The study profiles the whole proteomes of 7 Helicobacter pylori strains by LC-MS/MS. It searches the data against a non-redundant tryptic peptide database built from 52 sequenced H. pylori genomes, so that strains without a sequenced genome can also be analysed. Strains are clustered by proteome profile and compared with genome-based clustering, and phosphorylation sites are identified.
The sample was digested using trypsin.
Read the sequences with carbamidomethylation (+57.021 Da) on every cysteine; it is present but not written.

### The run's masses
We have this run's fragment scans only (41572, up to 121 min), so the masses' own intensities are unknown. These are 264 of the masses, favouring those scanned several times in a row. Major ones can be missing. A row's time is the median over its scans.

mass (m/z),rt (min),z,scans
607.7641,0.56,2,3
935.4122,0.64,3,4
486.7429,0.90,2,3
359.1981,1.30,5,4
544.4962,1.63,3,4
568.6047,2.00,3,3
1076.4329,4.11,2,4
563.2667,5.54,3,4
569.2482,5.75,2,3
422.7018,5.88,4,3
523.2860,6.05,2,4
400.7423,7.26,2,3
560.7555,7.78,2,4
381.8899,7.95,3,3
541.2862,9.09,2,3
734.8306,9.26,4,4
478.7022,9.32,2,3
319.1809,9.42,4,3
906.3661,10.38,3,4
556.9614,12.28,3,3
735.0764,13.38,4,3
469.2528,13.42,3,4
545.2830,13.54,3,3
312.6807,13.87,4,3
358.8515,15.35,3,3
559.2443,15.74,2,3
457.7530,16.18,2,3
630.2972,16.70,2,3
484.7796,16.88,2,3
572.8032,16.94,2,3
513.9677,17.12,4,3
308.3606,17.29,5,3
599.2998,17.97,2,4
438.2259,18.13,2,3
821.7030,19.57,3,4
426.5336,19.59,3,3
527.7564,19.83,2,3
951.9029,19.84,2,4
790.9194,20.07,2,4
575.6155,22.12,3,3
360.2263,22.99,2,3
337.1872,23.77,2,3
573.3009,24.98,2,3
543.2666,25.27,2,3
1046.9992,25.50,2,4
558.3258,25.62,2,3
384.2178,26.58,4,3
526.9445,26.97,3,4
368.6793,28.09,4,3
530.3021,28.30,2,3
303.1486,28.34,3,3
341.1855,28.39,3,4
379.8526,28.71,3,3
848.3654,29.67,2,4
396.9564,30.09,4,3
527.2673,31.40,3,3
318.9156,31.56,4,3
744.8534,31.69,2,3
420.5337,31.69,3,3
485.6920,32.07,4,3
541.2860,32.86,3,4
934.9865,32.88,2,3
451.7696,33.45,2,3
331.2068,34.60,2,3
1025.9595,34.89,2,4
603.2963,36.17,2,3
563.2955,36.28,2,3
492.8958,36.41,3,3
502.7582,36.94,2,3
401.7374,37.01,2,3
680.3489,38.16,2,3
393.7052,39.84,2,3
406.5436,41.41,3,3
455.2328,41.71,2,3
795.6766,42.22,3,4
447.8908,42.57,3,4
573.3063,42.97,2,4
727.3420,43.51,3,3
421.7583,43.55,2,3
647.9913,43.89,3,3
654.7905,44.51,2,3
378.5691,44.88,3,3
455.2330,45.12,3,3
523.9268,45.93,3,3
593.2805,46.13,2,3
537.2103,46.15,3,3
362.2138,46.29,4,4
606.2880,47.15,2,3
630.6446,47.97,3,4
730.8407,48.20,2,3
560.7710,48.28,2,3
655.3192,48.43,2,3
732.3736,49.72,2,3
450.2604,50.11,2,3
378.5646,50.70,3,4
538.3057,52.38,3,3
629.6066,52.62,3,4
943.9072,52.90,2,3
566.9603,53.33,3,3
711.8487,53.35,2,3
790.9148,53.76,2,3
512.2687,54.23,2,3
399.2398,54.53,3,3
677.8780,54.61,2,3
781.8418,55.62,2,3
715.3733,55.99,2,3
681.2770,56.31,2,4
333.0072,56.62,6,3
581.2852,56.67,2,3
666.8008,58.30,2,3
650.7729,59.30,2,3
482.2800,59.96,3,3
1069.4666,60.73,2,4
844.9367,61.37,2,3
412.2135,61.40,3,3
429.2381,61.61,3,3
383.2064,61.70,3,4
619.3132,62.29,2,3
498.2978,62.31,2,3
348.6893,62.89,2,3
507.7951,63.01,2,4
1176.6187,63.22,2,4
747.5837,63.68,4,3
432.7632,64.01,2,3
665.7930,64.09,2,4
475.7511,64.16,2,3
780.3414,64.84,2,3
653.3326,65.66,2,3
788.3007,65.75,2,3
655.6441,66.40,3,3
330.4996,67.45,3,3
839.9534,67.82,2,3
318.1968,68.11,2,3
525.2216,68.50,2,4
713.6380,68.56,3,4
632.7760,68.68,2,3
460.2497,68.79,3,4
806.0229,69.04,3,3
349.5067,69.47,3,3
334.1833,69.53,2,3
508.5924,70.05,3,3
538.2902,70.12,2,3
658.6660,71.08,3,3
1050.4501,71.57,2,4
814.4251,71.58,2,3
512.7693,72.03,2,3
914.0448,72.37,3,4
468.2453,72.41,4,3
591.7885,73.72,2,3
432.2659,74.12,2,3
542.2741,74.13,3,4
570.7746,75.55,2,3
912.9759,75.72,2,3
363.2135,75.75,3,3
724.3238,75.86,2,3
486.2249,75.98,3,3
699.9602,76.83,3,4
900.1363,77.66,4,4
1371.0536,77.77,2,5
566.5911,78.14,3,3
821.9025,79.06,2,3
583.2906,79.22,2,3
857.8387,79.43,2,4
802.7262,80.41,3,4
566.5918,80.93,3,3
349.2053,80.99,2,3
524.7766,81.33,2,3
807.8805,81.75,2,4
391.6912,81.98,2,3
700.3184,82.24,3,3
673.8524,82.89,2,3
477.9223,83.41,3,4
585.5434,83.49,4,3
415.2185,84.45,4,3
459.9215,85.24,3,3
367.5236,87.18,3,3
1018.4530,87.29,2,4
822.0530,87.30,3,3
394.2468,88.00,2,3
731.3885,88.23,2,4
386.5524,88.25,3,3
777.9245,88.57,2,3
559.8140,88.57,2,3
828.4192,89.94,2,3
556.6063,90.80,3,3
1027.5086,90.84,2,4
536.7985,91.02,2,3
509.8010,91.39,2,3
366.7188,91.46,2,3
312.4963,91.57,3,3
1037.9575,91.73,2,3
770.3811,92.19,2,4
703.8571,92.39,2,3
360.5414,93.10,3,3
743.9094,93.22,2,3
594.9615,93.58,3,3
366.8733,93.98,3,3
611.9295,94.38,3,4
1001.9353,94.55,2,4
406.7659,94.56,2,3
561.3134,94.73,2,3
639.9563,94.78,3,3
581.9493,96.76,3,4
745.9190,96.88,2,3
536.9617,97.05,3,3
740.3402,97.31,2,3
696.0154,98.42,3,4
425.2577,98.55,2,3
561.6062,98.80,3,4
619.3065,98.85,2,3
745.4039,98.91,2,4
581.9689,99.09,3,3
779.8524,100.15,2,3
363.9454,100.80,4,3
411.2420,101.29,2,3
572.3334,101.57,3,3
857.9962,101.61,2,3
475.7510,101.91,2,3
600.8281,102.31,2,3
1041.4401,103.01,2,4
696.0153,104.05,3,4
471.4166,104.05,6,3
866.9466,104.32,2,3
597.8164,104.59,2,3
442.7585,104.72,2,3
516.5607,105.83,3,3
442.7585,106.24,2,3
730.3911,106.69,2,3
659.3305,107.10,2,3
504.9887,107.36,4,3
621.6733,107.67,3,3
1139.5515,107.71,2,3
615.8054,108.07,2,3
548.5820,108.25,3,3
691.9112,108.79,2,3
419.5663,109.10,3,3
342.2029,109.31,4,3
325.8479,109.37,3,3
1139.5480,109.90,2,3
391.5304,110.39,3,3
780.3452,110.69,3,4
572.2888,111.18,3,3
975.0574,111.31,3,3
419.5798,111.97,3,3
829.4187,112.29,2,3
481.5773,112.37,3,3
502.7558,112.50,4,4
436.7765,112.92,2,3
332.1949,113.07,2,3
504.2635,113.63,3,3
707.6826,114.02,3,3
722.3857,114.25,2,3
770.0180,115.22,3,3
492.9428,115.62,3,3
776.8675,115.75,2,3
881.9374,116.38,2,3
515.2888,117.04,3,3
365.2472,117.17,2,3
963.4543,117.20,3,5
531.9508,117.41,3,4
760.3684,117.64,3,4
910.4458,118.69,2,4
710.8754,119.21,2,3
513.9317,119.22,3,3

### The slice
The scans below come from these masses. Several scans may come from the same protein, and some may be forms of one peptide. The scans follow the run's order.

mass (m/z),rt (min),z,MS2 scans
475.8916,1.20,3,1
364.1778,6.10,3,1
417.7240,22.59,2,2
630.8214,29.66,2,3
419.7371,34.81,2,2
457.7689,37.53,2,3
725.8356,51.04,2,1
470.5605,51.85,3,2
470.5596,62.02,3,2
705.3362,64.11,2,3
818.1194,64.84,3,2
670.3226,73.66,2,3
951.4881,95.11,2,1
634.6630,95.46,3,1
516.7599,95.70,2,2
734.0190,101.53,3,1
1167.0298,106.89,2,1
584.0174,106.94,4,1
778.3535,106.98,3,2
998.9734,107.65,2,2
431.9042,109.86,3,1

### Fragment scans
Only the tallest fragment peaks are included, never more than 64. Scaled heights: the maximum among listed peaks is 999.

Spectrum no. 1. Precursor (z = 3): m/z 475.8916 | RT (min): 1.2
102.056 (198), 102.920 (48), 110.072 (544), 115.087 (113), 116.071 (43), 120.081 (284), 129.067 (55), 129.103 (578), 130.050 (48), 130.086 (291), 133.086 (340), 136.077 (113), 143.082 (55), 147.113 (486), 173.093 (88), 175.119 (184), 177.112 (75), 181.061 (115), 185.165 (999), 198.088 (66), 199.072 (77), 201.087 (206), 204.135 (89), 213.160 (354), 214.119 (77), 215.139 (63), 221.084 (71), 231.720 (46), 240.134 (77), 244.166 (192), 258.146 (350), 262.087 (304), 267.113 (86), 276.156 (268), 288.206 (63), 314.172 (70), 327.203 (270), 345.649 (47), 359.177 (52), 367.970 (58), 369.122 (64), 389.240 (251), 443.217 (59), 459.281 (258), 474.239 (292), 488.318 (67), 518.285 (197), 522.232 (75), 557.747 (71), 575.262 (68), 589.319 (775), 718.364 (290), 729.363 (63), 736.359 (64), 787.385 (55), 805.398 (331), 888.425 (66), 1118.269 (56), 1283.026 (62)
Proposed sequence: IVNM(ox)M(ox)SEAEIEK (0.99)
Protein: Cytochrome c-553 (HP_1227, O25825)
Peak assignments:
y1: 147.113
y2: 276.156
y3: 389.240
y4: 518.285
y5: 589.319
y6: 718.364
y7: 805.398
b2: 213.160
b3: 327.203
b4: 474.239
y1-H2O: 129.103
y1-NH3: 130.086
y2-H2O: 258.146
y7-H2O: 787.385
a2: 185.165
int EA-CO: 173.093
int EA: 201.087
int VN: 214.119
int NM(ox): 262.087
int AEI: 314.172
int EAEI: 443.217
immonium E: 102.056

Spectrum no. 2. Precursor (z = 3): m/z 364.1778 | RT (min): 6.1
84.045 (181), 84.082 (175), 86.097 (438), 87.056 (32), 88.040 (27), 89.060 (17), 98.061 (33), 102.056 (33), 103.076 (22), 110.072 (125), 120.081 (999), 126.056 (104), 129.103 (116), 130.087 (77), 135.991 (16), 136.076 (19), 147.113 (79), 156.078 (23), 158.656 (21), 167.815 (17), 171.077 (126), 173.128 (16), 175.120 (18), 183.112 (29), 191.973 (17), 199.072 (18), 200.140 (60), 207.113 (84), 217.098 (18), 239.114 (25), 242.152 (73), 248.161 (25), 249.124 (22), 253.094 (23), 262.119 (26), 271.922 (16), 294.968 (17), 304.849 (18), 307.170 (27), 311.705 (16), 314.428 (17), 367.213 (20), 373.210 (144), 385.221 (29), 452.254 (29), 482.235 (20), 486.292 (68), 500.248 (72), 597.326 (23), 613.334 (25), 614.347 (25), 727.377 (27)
Proposed sequence: ESFNLDHTK (0.95)
Protein: S-ribosylhomocysteine lyase (luxS, O24931)
Peak assignments:
y1: 147.113
y2: 248.161
y3: 385.221
y4: 500.248
y5: 613.334
y5^2: 307.170
y6: 727.377
y1-H2O: 129.103
y1-NH3: 130.087
y3-H2O: 367.213
y4-H2O: 482.235
b2-H2O: 199.072
a1: 102.056
int HT: 239.114
int DH: 253.094
int FN: 262.119
immonium E-H2O: 84.045
immonium K-NH3: 84.082
immonium L/I: 86.097
immonium N: 87.056
immonium D: 88.040
immonium H: 110.072
immonium F: 120.081

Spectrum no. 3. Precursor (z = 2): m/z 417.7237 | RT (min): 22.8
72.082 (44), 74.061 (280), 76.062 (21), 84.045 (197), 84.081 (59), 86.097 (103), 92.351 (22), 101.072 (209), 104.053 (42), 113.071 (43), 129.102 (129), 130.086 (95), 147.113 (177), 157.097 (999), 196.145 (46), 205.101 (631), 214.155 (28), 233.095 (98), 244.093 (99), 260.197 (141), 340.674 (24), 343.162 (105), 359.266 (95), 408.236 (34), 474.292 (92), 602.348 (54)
Proposed sequence: TMQDVLK (0.99)
Protein: S-ribosylhomocysteine lyase (luxS, O24931)
Peak assignments:
y1: 147.113
y2: 260.197
y3: 359.266
y4: 474.292
y5: 602.348
b2: 233.095
y1-H2O: 129.102
y1-NH3: 130.086
a1: 74.061
a2: 205.101
int QD: 244.093
int QDV: 343.162
immonium V: 72.082
immonium Q-NH3: 84.045
immonium K-NH3: 84.081
immonium L/I: 86.097
immonium Q: 101.072
immonium M: 104.053

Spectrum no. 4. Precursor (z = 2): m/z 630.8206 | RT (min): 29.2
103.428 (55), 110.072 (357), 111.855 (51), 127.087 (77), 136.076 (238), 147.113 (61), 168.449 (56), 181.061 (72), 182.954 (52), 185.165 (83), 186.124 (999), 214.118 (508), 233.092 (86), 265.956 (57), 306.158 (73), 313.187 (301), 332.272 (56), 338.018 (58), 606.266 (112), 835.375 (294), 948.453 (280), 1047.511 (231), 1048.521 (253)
Proposed sequence: NVVITQGNEMR (0.99)
Protein: Hydrogenase maturation factor HypA (hypA, A0A293UX62)
Peak assignments:
y2: 306.158
y5: 606.266
y7: 835.375
y8: 948.453
y9: 1047.511
b2: 214.118
b3: 313.187
a2: 186.124
y9 iso1: 1048.521

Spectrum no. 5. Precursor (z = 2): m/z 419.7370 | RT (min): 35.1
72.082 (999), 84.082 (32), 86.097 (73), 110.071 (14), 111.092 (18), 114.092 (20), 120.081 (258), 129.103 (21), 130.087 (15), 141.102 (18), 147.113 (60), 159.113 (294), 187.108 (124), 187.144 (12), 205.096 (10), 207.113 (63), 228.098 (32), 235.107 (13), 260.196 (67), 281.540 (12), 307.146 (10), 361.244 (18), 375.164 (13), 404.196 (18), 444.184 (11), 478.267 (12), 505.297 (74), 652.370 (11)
Proposed sequence: VSFGSTIK (0.99)
Protein: Transcription elongation factor GreA (greA, A0AAE7DTQ2)
Peak assignments:
y1: 147.113
y2: 260.196
y3: 361.244
y5: 505.297
y6: 652.370
b2: 187.108
y1-H2O: 129.103
y1-NH3: 130.087
a2: 159.113
int FG: 205.096
int SF-CO: 207.113
int SF: 235.107
immonium V: 72.082
immonium K-NH3: 84.082
immonium L/I: 86.097
immonium F: 120.081

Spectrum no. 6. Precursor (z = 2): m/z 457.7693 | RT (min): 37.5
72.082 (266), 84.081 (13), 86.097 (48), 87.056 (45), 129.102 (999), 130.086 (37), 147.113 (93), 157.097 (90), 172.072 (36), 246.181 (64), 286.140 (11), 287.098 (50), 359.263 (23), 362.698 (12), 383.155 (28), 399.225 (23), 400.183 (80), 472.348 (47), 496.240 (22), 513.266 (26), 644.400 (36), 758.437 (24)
Proposed sequence: GVNGDLIVK (0.99)
Protein: S-ribosylhomocysteine lyase (luxS, O24931)
Peak assignments:
y1: 147.113
y2: 246.181
y3: 359.263
y4: 472.348
y6: 644.400
y7: 758.437
b2: 157.097
y1-NH3: 130.086
a2: 129.102
int NG: 172.072
int GDL: 286.140
int NGD: 287.098
int GDLI: 399.225
int NGDL: 400.183
immonium V: 72.082
immonium K-NH3: 84.081
immonium L/I: 86.097
immonium N: 87.056

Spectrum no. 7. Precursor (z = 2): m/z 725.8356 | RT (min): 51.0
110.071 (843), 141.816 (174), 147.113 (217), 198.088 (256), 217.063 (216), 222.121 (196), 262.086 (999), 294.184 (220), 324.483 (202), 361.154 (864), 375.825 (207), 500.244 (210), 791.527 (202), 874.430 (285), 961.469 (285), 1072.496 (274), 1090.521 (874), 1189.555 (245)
Proposed sequence: M(ox)NVESFNLDHTK (0.99)
Protein: S-ribosylhomocysteine lyase (luxS, O24931)
Peak assignments:
y1: 147.113
y4: 500.244
y7: 874.430
y8: 961.469
y9: 1090.521
b2: 262.086
b3: 361.154
y9-H2O: 1072.496
b2-CH4SO: 198.088
immonium H: 110.071

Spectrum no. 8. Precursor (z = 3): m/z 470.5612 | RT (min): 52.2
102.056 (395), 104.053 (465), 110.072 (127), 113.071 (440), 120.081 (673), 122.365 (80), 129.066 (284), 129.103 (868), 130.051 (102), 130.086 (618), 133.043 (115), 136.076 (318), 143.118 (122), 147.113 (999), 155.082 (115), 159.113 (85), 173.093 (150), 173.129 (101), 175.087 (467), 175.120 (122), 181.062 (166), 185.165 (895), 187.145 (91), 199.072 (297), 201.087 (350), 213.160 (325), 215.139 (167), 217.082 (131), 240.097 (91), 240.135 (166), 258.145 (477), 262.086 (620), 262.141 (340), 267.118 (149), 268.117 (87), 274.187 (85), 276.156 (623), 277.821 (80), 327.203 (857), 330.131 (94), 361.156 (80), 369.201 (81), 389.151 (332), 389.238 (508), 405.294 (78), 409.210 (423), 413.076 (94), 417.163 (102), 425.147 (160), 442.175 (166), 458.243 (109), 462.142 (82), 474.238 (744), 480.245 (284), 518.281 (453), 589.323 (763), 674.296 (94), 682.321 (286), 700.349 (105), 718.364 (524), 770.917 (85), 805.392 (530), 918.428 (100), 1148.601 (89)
Against scan 1, the neutral mass is about 15.99 Da lighter. The peaks in common include scan 1's b4, y1, y2, y3, y4, y5, y6 and y7.
Proposed sequence: IVNM(ox)MSEAEIEK (0.75); or IVNMM(ox)SEAEIEK (0.25)
Protein: Cytochrome c-553 (HP_1227, O25825)
Peak assignments under the best match:
y1: 147.113
y2: 276.156
y3: 389.238
y4: 518.281
y5: 589.323
y6: 718.364
y7: 805.392
b2: 213.160
b3: 327.203
b4: 474.238
y1-H2O: 129.103
y1-NH3: 130.086
y2-H2O: 258.145
y6-H2O: 700.349
y8-H2O: 918.428
b6-H2O: 674.296
a2: 185.165
int EA-CO: 173.093
int SE-H2O: 199.072
int EA: 201.087
int SE: 217.082
int NM(ox): 262.086
int EAE: 330.131
int VNM(ox): 361.156
int SEAE: 417.163
immonium E: 102.056
immonium M: 104.053

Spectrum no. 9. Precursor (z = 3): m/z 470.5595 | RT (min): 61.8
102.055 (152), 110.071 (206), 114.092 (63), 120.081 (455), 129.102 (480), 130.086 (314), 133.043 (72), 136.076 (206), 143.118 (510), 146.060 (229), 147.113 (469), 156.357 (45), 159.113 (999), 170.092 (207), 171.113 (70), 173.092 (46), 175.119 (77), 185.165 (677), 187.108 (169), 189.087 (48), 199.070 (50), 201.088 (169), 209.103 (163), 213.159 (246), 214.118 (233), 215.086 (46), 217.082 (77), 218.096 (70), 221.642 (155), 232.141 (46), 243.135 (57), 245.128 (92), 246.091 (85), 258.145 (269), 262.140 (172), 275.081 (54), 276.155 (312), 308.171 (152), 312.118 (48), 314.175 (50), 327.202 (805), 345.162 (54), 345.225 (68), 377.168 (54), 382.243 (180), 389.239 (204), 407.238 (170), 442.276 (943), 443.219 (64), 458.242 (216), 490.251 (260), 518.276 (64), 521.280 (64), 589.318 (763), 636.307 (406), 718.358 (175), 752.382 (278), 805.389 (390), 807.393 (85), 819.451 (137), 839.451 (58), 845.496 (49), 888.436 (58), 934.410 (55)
Compared with scan 1, this peptide measures about 16.00 Da lighter. Recurring here: that scan's b3, y1, y2, y3, y4, y5, y6 and y7. Moved by the same mass: that scan's b4 to 458.242.
Proposed sequence: IVNMM(ox)SEAEIEK (0.98)
Protein: Cytochrome c-553 (HP_1227, O25825)
Peak assignments:
y1: 147.113
y2: 276.155
y3: 389.239
y4: 518.276
y5: 589.318
y6: 718.358
y7: 805.389
b2: 213.159
b3: 327.202
b4: 458.242
y1-H2O: 129.102
y1-NH3: 130.086
y2-H2O: 258.145
y8-H2O: 934.410
a2: 185.165
immonium E: 102.055

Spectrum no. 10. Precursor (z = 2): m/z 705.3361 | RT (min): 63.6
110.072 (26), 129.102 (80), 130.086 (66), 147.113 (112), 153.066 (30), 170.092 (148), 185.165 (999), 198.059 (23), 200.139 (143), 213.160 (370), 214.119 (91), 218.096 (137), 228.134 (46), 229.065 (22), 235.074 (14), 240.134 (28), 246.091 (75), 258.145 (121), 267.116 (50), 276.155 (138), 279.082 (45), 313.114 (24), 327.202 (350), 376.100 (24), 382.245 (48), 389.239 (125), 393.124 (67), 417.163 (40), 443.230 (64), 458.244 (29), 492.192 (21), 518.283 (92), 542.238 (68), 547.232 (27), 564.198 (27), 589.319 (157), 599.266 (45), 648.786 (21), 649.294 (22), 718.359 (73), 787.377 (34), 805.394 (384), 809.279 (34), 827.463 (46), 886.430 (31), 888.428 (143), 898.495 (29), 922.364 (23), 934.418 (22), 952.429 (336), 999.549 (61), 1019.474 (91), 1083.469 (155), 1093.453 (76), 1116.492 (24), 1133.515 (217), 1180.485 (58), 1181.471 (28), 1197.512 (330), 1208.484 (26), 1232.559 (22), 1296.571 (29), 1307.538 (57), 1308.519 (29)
Same neutral mass as scan 9, at another charge, but 2 min later. The peaks in common include that scan's b4, y1, y2, y3, y4, y5, y6 and y7.
Proposed sequence: IVNMM(ox)SEAEIEK (0.99)
Protein: Cytochrome c-553 (HP_1227, O25825)
Peak assignments:
y1: 147.113
y2: 276.155
y3: 389.239
y4: 518.283
y5: 589.319
y6: 718.359
y7: 805.394
y8: 952.429
y9: 1083.469
y9^2: 542.238
y10: 1197.512
y11: 1296.571
b2: 213.160
b3: 327.202
b4: 458.244
y1-H2O: 129.102
y1-NH3: 130.086
y2-H2O: 258.145
y7-H2O: 787.377
y8-CH4SO: 888.428
y8-H2O: 934.418
y9-CH4SO: 1019.474
y10-CH4SO: 1133.515
y10-NH3: 1180.485
a2: 185.165
int VN: 214.119
int NM-CO: 218.096
int M(ox)S: 235.074
int NM: 246.091
int MM(ox): 279.082
int NMM(ox): 393.124
int SEAE: 417.163
int VNMM(ox): 492.192

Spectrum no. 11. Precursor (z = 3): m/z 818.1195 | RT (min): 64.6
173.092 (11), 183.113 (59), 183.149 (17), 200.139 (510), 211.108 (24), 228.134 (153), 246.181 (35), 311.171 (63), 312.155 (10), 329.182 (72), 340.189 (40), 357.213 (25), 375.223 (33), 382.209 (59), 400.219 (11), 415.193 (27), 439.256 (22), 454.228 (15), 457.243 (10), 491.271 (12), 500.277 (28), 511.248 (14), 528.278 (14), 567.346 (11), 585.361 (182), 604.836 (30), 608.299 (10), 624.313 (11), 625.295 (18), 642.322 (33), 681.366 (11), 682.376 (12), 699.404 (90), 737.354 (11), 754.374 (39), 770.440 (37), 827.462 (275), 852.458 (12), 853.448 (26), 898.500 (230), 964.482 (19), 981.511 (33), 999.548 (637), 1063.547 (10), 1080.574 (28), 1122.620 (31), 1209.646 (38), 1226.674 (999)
Proposed sequence: unidentified

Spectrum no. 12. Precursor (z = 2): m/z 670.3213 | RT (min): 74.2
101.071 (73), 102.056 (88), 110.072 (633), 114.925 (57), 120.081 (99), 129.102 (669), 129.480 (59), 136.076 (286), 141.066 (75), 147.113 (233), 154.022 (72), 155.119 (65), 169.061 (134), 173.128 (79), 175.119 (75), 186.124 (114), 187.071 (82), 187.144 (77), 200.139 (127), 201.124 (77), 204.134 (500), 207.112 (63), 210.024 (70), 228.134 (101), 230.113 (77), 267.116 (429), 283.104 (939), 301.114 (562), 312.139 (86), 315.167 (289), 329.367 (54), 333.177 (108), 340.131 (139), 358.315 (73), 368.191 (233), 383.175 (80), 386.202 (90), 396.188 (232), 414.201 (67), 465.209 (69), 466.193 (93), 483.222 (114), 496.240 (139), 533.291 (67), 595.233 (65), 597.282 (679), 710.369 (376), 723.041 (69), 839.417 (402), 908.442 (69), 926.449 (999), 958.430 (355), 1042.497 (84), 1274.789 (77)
Proposed sequence: EGNLSEITYEGK (0.99)
Protein: Probable transcriptional regulatory protein HP_0162 (HP_0162, O24970) (or a close relative)
Peak assignments:
y1: 147.113
y2: 204.134
y3: 333.177
y4: 496.240
y5: 597.282
y6: 710.369
y7: 839.417
y8: 926.449
b2: 187.071
b3: 301.114
b4: 414.201
y1-H2O: 129.102
y2-H2O: 186.124
y3-H2O: 315.167
y8-H2O: 908.442
b2-H2O: 169.061
b3-H2O: 283.104
b4-H2O: 396.188
b5-H2O: 483.222
a1: 102.056
a4: 386.202
int LS-CO: 173.128
int NL-CO: 200.139
int LS: 201.124
int NL: 228.134
immonium Y: 136.076

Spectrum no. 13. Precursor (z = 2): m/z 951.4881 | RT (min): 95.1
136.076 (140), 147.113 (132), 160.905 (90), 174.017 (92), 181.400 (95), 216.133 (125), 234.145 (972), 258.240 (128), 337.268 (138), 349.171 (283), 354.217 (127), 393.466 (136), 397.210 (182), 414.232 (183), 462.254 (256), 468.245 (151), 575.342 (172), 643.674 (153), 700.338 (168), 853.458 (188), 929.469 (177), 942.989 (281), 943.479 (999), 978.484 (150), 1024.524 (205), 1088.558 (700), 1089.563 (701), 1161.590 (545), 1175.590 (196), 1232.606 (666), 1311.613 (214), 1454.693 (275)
Proposed sequence: QATLAQQHATNYLLDSK (0.99)
Protein: Uncharacterized protein (BIZ48_01295, A0A1Q9JBH7)
Peak assignments:
y1: 147.113
y2: 234.145
y3: 349.171
y4: 462.254
y5: 575.342
y9: 1024.524
y10: 1161.590
b4: 414.232
y2-H2O: 216.133
b4-NH3: 397.210
b5-NH3: 468.245
prec-NH3^2: 942.989
immonium Y: 136.076

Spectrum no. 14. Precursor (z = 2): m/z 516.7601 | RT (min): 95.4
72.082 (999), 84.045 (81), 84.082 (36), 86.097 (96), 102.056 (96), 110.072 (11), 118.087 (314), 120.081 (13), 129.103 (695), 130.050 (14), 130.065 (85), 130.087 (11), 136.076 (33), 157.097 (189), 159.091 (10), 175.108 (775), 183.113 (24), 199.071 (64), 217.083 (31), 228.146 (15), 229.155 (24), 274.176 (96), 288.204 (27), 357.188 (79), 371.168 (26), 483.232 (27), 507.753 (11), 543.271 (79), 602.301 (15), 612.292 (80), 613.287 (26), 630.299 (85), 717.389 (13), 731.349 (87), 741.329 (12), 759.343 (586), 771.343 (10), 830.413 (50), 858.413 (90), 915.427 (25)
Proposed sequence: RAEWSEVGV (0.99)
Protein: S-ribosylhomocysteine lyase (luxS, O24931)
Peak assignments:
y1: 118.087
y2: 175.108
y3: 274.176
b2: 228.146
b3: 357.188
b4: 543.271
b5: 630.299
b6: 759.343
b7: 858.413
b8: 915.427
y2-H2O: 157.097
b5-H2O: 612.292
b6-H2O: 741.329
b6-H2O^2: 371.168
a5: 602.301
a6: 731.349
a7: 830.413
prec-H2O^2: 507.753
int SE-H2O: 199.071
int SE: 217.083
immonium V: 72.082
immonium E-H2O: 84.045
immonium E: 102.056
immonium W: 159.091

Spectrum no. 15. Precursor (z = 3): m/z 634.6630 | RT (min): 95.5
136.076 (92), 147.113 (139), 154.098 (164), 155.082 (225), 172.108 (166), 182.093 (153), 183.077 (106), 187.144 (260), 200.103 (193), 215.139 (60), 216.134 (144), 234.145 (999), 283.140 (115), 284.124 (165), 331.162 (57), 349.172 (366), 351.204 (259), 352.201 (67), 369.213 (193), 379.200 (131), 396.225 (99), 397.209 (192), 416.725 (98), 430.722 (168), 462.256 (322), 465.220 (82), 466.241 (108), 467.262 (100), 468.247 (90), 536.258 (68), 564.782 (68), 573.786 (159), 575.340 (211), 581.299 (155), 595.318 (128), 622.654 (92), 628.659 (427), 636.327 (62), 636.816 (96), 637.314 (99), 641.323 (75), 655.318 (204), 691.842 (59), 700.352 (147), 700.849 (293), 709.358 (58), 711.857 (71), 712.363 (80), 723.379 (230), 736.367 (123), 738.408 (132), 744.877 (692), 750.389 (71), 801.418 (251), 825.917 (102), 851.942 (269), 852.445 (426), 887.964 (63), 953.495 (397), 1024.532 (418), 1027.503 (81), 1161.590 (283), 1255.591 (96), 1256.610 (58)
The same neutral mass as scan 13, at another charge and at about the same time. The peaks in common include scan 13's y1, y2, y3, y4, y5, y9 and y10.
Proposed sequence: QATLAQQHATNYLLDSK (0.99)
Protein: Uncharacterized protein (BIZ48_01295, A0A1Q9JBH7)
Peak assignments:
y1: 147.113
y2: 234.145
y3: 349.172
y4: 462.256
y5: 575.340
y6: 738.408
y7: 852.445
y8: 953.495
y9: 1024.532
y10: 1161.590
y10^2: 581.299
y12^2: 709.358
y13^2: 744.877
y14^2: 801.418
y15^2: 851.942
b2: 200.103
y2-H2O: 216.134
y3-H2O: 331.162
y11-H2O^2: 636.327
y11-NH3^2: 636.816
y12-H2O^2: 700.352
y12-NH3^2: 700.849
y13-NH3^2: 736.367
b2-H2O: 182.093
b2-NH3: 183.077
b3-H2O: 283.140
b3-NH3: 284.124
b4-H2O: 396.225
b4-NH3: 397.209
b5-H2O: 467.262
b5-NH3: 468.247
b6-H2O: 595.318
b7-H2O: 723.379
b8-H2O^2: 430.722
b9-H2O^2: 466.241
b11-H2O^2: 573.786
b12-H2O^2: 655.318
b13-H2O^2: 711.857
b15-H2O^2: 825.917
a2: 172.108
prec-H2O^3: 628.659
int TL-CO: 187.144
int TL: 215.139
int AQQH: 465.220
immonium Y: 136.076
y11-NH3^2 iso1: 637.314
b13-H2O^2 iso1: 712.363

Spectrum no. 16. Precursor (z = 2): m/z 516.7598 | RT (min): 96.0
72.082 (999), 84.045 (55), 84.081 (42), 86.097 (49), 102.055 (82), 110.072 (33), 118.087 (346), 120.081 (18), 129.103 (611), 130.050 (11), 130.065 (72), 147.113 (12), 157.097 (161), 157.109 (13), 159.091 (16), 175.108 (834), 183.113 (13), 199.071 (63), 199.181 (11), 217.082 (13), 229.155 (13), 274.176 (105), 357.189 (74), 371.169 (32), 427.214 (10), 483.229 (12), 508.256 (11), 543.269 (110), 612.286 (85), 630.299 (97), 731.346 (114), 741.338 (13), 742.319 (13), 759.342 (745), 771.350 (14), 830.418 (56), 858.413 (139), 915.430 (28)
The same precursor as scan 14. Shared peaks include scan 14's b4, b5, b6, b7, b8, y1, y2 and y3.
Proposed sequence: RAEWSEVGV (0.99)
Protein: S-ribosylhomocysteine lyase (luxS, O24931)
Peak assignments:
y1: 118.087
y2: 175.108
y3: 274.176
b3: 357.189
b4: 543.269
b5: 630.299
b6: 759.342
b7: 858.413
b8: 915.430
y2-H2O: 157.097
b5-H2O: 612.286
b6-H2O: 741.338
b6-NH3: 742.319
b6-H2O^2: 371.169
a6: 731.346
a7: 830.418
int SE-H2O: 199.071
int SE: 217.082
immonium V: 72.082
immonium E-H2O: 84.045
immonium E: 102.055
immonium W: 159.091

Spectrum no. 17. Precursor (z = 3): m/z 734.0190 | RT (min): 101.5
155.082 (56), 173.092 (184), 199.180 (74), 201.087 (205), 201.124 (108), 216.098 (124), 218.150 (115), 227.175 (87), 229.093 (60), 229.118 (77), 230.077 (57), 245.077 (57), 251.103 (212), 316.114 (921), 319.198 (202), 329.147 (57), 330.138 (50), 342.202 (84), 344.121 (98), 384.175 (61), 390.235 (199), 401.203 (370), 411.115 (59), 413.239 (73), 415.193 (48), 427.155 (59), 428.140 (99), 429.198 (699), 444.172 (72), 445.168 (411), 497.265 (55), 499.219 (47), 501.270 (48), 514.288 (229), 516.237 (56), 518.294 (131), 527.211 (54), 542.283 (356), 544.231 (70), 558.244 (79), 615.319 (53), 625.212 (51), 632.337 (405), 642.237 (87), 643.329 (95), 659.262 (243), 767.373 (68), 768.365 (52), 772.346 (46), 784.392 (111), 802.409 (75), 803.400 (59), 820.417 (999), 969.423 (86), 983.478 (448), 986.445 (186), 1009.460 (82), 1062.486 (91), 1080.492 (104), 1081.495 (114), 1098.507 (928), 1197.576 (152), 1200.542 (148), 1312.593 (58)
Proposed sequence: no confident match

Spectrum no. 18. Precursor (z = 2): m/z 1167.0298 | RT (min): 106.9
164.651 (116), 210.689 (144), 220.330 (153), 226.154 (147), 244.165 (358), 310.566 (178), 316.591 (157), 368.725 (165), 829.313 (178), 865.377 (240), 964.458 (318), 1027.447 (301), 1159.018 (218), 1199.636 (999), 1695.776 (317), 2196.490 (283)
Proposed sequence: NTDGIHSSTNNDIVCFEANPK (0.55); or NTDSIHSSANNDIVCFEANPK (0.30)
Protein: Uncharacterized protein (BIZ48_01295, A0A1Q9JBH7), if the peptide is right
Peak assignments under the best match:
y2: 244.165
y7: 865.377
y8: 964.458
y15: 1695.776
b10: 1027.447
y2-H2O: 226.154

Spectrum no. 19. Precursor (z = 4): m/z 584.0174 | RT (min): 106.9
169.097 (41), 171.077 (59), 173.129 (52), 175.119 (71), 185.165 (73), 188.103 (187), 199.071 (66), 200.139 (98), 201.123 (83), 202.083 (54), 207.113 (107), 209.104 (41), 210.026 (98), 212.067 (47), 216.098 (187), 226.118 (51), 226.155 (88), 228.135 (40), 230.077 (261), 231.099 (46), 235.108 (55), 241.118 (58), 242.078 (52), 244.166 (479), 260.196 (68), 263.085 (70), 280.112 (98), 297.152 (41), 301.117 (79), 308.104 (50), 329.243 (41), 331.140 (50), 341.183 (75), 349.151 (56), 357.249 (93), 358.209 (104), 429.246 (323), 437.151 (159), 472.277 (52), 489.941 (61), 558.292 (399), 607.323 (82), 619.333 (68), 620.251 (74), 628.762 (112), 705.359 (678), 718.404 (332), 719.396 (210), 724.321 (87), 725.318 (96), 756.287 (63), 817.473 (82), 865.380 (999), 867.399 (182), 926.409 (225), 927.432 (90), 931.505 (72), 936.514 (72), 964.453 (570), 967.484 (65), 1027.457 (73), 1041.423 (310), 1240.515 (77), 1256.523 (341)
Proposed sequence: NTDGIHSSTNNDIVCFEANPK (0.90); or NTDSIHSSANNDIVCFEANPK (0.05)
Protein: Uncharacterized protein (BIZ48_01295, A0A1Q9JBH7)
Peak assignments under the best match:
y2: 244.166
y3: 358.209
y4: 429.246
y5: 558.292
y6: 705.359
y7: 865.380
y8: 964.453
b2: 216.098
b7: 725.318
b10: 1027.457
b12: 1256.523
b12^2: 628.762
y2-H2O: 226.155
y3-NH3: 341.183
b2-NH3: 199.071
b12-NH3^2: 620.251
a2: 188.103
int ND-CO: 202.083
int ND: 230.077
int CFE: 437.151

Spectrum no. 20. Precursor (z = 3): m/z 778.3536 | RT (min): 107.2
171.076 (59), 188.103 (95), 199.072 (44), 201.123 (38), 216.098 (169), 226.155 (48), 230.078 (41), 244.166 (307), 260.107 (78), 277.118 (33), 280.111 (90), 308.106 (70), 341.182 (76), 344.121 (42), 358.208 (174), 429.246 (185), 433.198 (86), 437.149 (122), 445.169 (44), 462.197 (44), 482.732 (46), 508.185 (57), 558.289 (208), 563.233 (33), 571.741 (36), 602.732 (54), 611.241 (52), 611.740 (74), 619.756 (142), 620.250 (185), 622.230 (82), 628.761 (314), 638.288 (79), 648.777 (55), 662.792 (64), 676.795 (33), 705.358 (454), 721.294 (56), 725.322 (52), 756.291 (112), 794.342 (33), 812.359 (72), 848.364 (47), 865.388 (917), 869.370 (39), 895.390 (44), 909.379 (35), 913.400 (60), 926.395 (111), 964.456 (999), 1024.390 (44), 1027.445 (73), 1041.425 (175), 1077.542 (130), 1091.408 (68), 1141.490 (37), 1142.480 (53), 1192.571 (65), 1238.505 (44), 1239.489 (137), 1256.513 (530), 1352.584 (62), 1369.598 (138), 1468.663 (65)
Same neutral mass as scan 19, at another charge and at about the same time. The peaks in common include scan 19's b12^2, y2, y3, y4, y5, y6, y7 and y8.
Proposed sequence: NTDGIHSSTNNDIVCFEANPK (0.99)
Protein: Uncharacterized protein (BIZ48_01295, A0A1Q9JBH7)
Peak assignments:
y2: 244.166
y3: 358.208
y4: 429.246
y5: 558.289
y6: 705.358
y7: 865.388
y7^2: 433.198
y8: 964.456
y8^2: 482.732
y9: 1077.542
y10: 1192.571
b2: 216.098
b6: 638.288
b7: 725.322
b8: 812.359
b9: 913.400
b10: 1027.445
b11: 1141.490
b12: 1256.513
b12^2: 628.761
b13: 1369.598
b14: 1468.663
y2-H2O: 226.155
y3-NH3: 341.182
y7-NH3: 848.364
b2-NH3: 199.072
b8-H2O: 794.342
b9-H2O: 895.390
b12-H2O: 1238.505
b12-NH3: 1239.489
b12-H2O^2: 619.756
b12-NH3^2: 620.250
b13-NH3: 1352.584
b13-NH3^2: 676.795
a2: 188.103
int ND: 230.078
int VC: 260.107
int FE: 277.118
int CF-CO: 280.111
int CF: 308.106
int NND: 344.121
int CFE: 437.149
int TNND: 445.169
int FEAN: 462.197
int CFEA: 508.185

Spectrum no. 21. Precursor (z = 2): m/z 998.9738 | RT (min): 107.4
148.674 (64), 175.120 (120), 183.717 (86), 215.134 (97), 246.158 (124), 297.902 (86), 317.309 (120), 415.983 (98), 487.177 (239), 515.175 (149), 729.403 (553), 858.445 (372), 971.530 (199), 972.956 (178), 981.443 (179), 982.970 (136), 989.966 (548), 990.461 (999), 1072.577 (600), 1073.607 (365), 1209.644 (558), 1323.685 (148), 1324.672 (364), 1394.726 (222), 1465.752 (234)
Proposed sequence: QCGWAANHTLEGAQNLAR (0.99)
Protein: a variant or close relative of S-ribosylhomocysteine lyase (luxS, O24931)
Peak assignments:
y1: 175.120
y2: 246.158
y7: 729.403
y8: 858.445
y9: 971.530
y10: 1072.577
y11: 1209.644
y12: 1323.685
y13: 1394.726
y14: 1465.752
b4-NH3: 515.175
prec-H2O^2: 989.966
prec-NH3^2: 990.461

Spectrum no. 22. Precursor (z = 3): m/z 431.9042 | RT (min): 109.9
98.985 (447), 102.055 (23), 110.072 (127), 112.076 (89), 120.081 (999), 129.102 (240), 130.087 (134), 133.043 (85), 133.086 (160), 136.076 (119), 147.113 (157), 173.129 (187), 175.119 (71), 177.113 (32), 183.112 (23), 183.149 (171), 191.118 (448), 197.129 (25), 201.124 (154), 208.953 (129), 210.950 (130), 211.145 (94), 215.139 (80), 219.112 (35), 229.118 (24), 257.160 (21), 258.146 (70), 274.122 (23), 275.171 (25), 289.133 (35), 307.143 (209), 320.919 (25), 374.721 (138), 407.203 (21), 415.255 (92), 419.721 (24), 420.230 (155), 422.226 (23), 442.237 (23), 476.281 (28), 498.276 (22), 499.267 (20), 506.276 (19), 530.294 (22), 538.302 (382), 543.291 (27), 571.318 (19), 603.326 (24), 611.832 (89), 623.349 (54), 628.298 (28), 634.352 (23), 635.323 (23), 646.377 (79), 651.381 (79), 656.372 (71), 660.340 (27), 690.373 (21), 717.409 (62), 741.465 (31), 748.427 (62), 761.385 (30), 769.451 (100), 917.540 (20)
Proposed sequence: AFLRGDTLLCK (0.99)
Protein: Uncharacterized protein (B0X64_08865, A0A0L0Q0X5)
Peak assignments:
y1: 147.113
y2: 307.143
y3: 420.230
y5: 634.352
y9^2: 538.302
y10^2: 611.832
b2: 219.112
b6: 660.340
b7: 761.385
y1-H2O: 129.102
y1-NH3: 130.087
y2-H2O: 289.133
y10-NH3^2: 603.326
a2: 191.118
int TL-H2O: 197.129
int TL: 215.139
int LC: 274.122
int LRGD: 442.237
immonium F: 120.081
immonium C(cam): 133.043

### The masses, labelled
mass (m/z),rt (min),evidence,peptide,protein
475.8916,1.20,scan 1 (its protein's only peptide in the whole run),IVNM(ox)M(ox)SEAEIEK,HP_1227 (rests on one peptide)
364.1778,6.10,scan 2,ESFNLDHTK,luxS
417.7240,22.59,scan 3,TMQDVLK,luxS
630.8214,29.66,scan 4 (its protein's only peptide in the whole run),NVVITQGNEMR,hypA (rests on one peptide)
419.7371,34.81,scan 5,VSFGSTIK,greA
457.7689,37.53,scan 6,GVNGDLIVK,luxS
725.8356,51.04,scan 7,M(ox)NVESFNLDHTK,luxS
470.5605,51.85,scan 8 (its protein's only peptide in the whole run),IVNM(ox)MSEAEIEK (site uncertain),HP_1227 (rests on one peptide)
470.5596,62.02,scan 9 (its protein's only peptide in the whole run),IVNMM(ox)SEAEIEK,HP_1227 (rests on one peptide)
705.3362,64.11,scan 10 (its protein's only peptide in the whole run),IVNMM(ox)SEAEIEK,HP_1227 (rests on one peptide)
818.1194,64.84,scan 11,unlabelled,-
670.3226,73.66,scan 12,EGNLSEITYEGK,HP_0162 (or a close relative)
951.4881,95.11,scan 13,QATLAQQHATNYLLDSK,Uncharacterized protein (A0A1Q9JBH7)
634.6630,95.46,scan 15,QATLAQQHATNYLLDSK,Uncharacterized protein (A0A1Q9JBH7)
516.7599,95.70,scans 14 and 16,RAEWSEVGV,luxS
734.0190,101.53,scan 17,unlabelled,-
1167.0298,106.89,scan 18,NTDGIHSSTNNDIVCFEANPK (uncertain),"Uncharacterized protein (A0A1Q9JBH7), if the peptide is right"
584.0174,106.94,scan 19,NTDGIHSSTNNDIVCFEANPK,Uncharacterized protein (A0A1Q9JBH7)
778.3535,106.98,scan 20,NTDGIHSSTNNDIVCFEANPK,Uncharacterized protein (A0A1Q9JBH7)
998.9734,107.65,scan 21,QCGWAANHTLEGAQNLAR,a variant or close relative of luxS
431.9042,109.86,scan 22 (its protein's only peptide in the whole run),AFLRGDTLLCK,Uncharacterized protein (A0A0L0Q0X5) (rests on one peptide)

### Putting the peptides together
- Scans 2, 3, 6, 7, 14, 16 and 21: 6 peptides of S-ribosylhomocysteine lyase (luxS, O24931) or of its close relatives.
- Scans 13, 15, 19 and 20: 2 peptides of Uncharacterized protein (BIZ48_01295, A0A1Q9JBH7). These scans cover residues 19-39 and 86-102 of its 135 residues. Scan 18 may belong here too.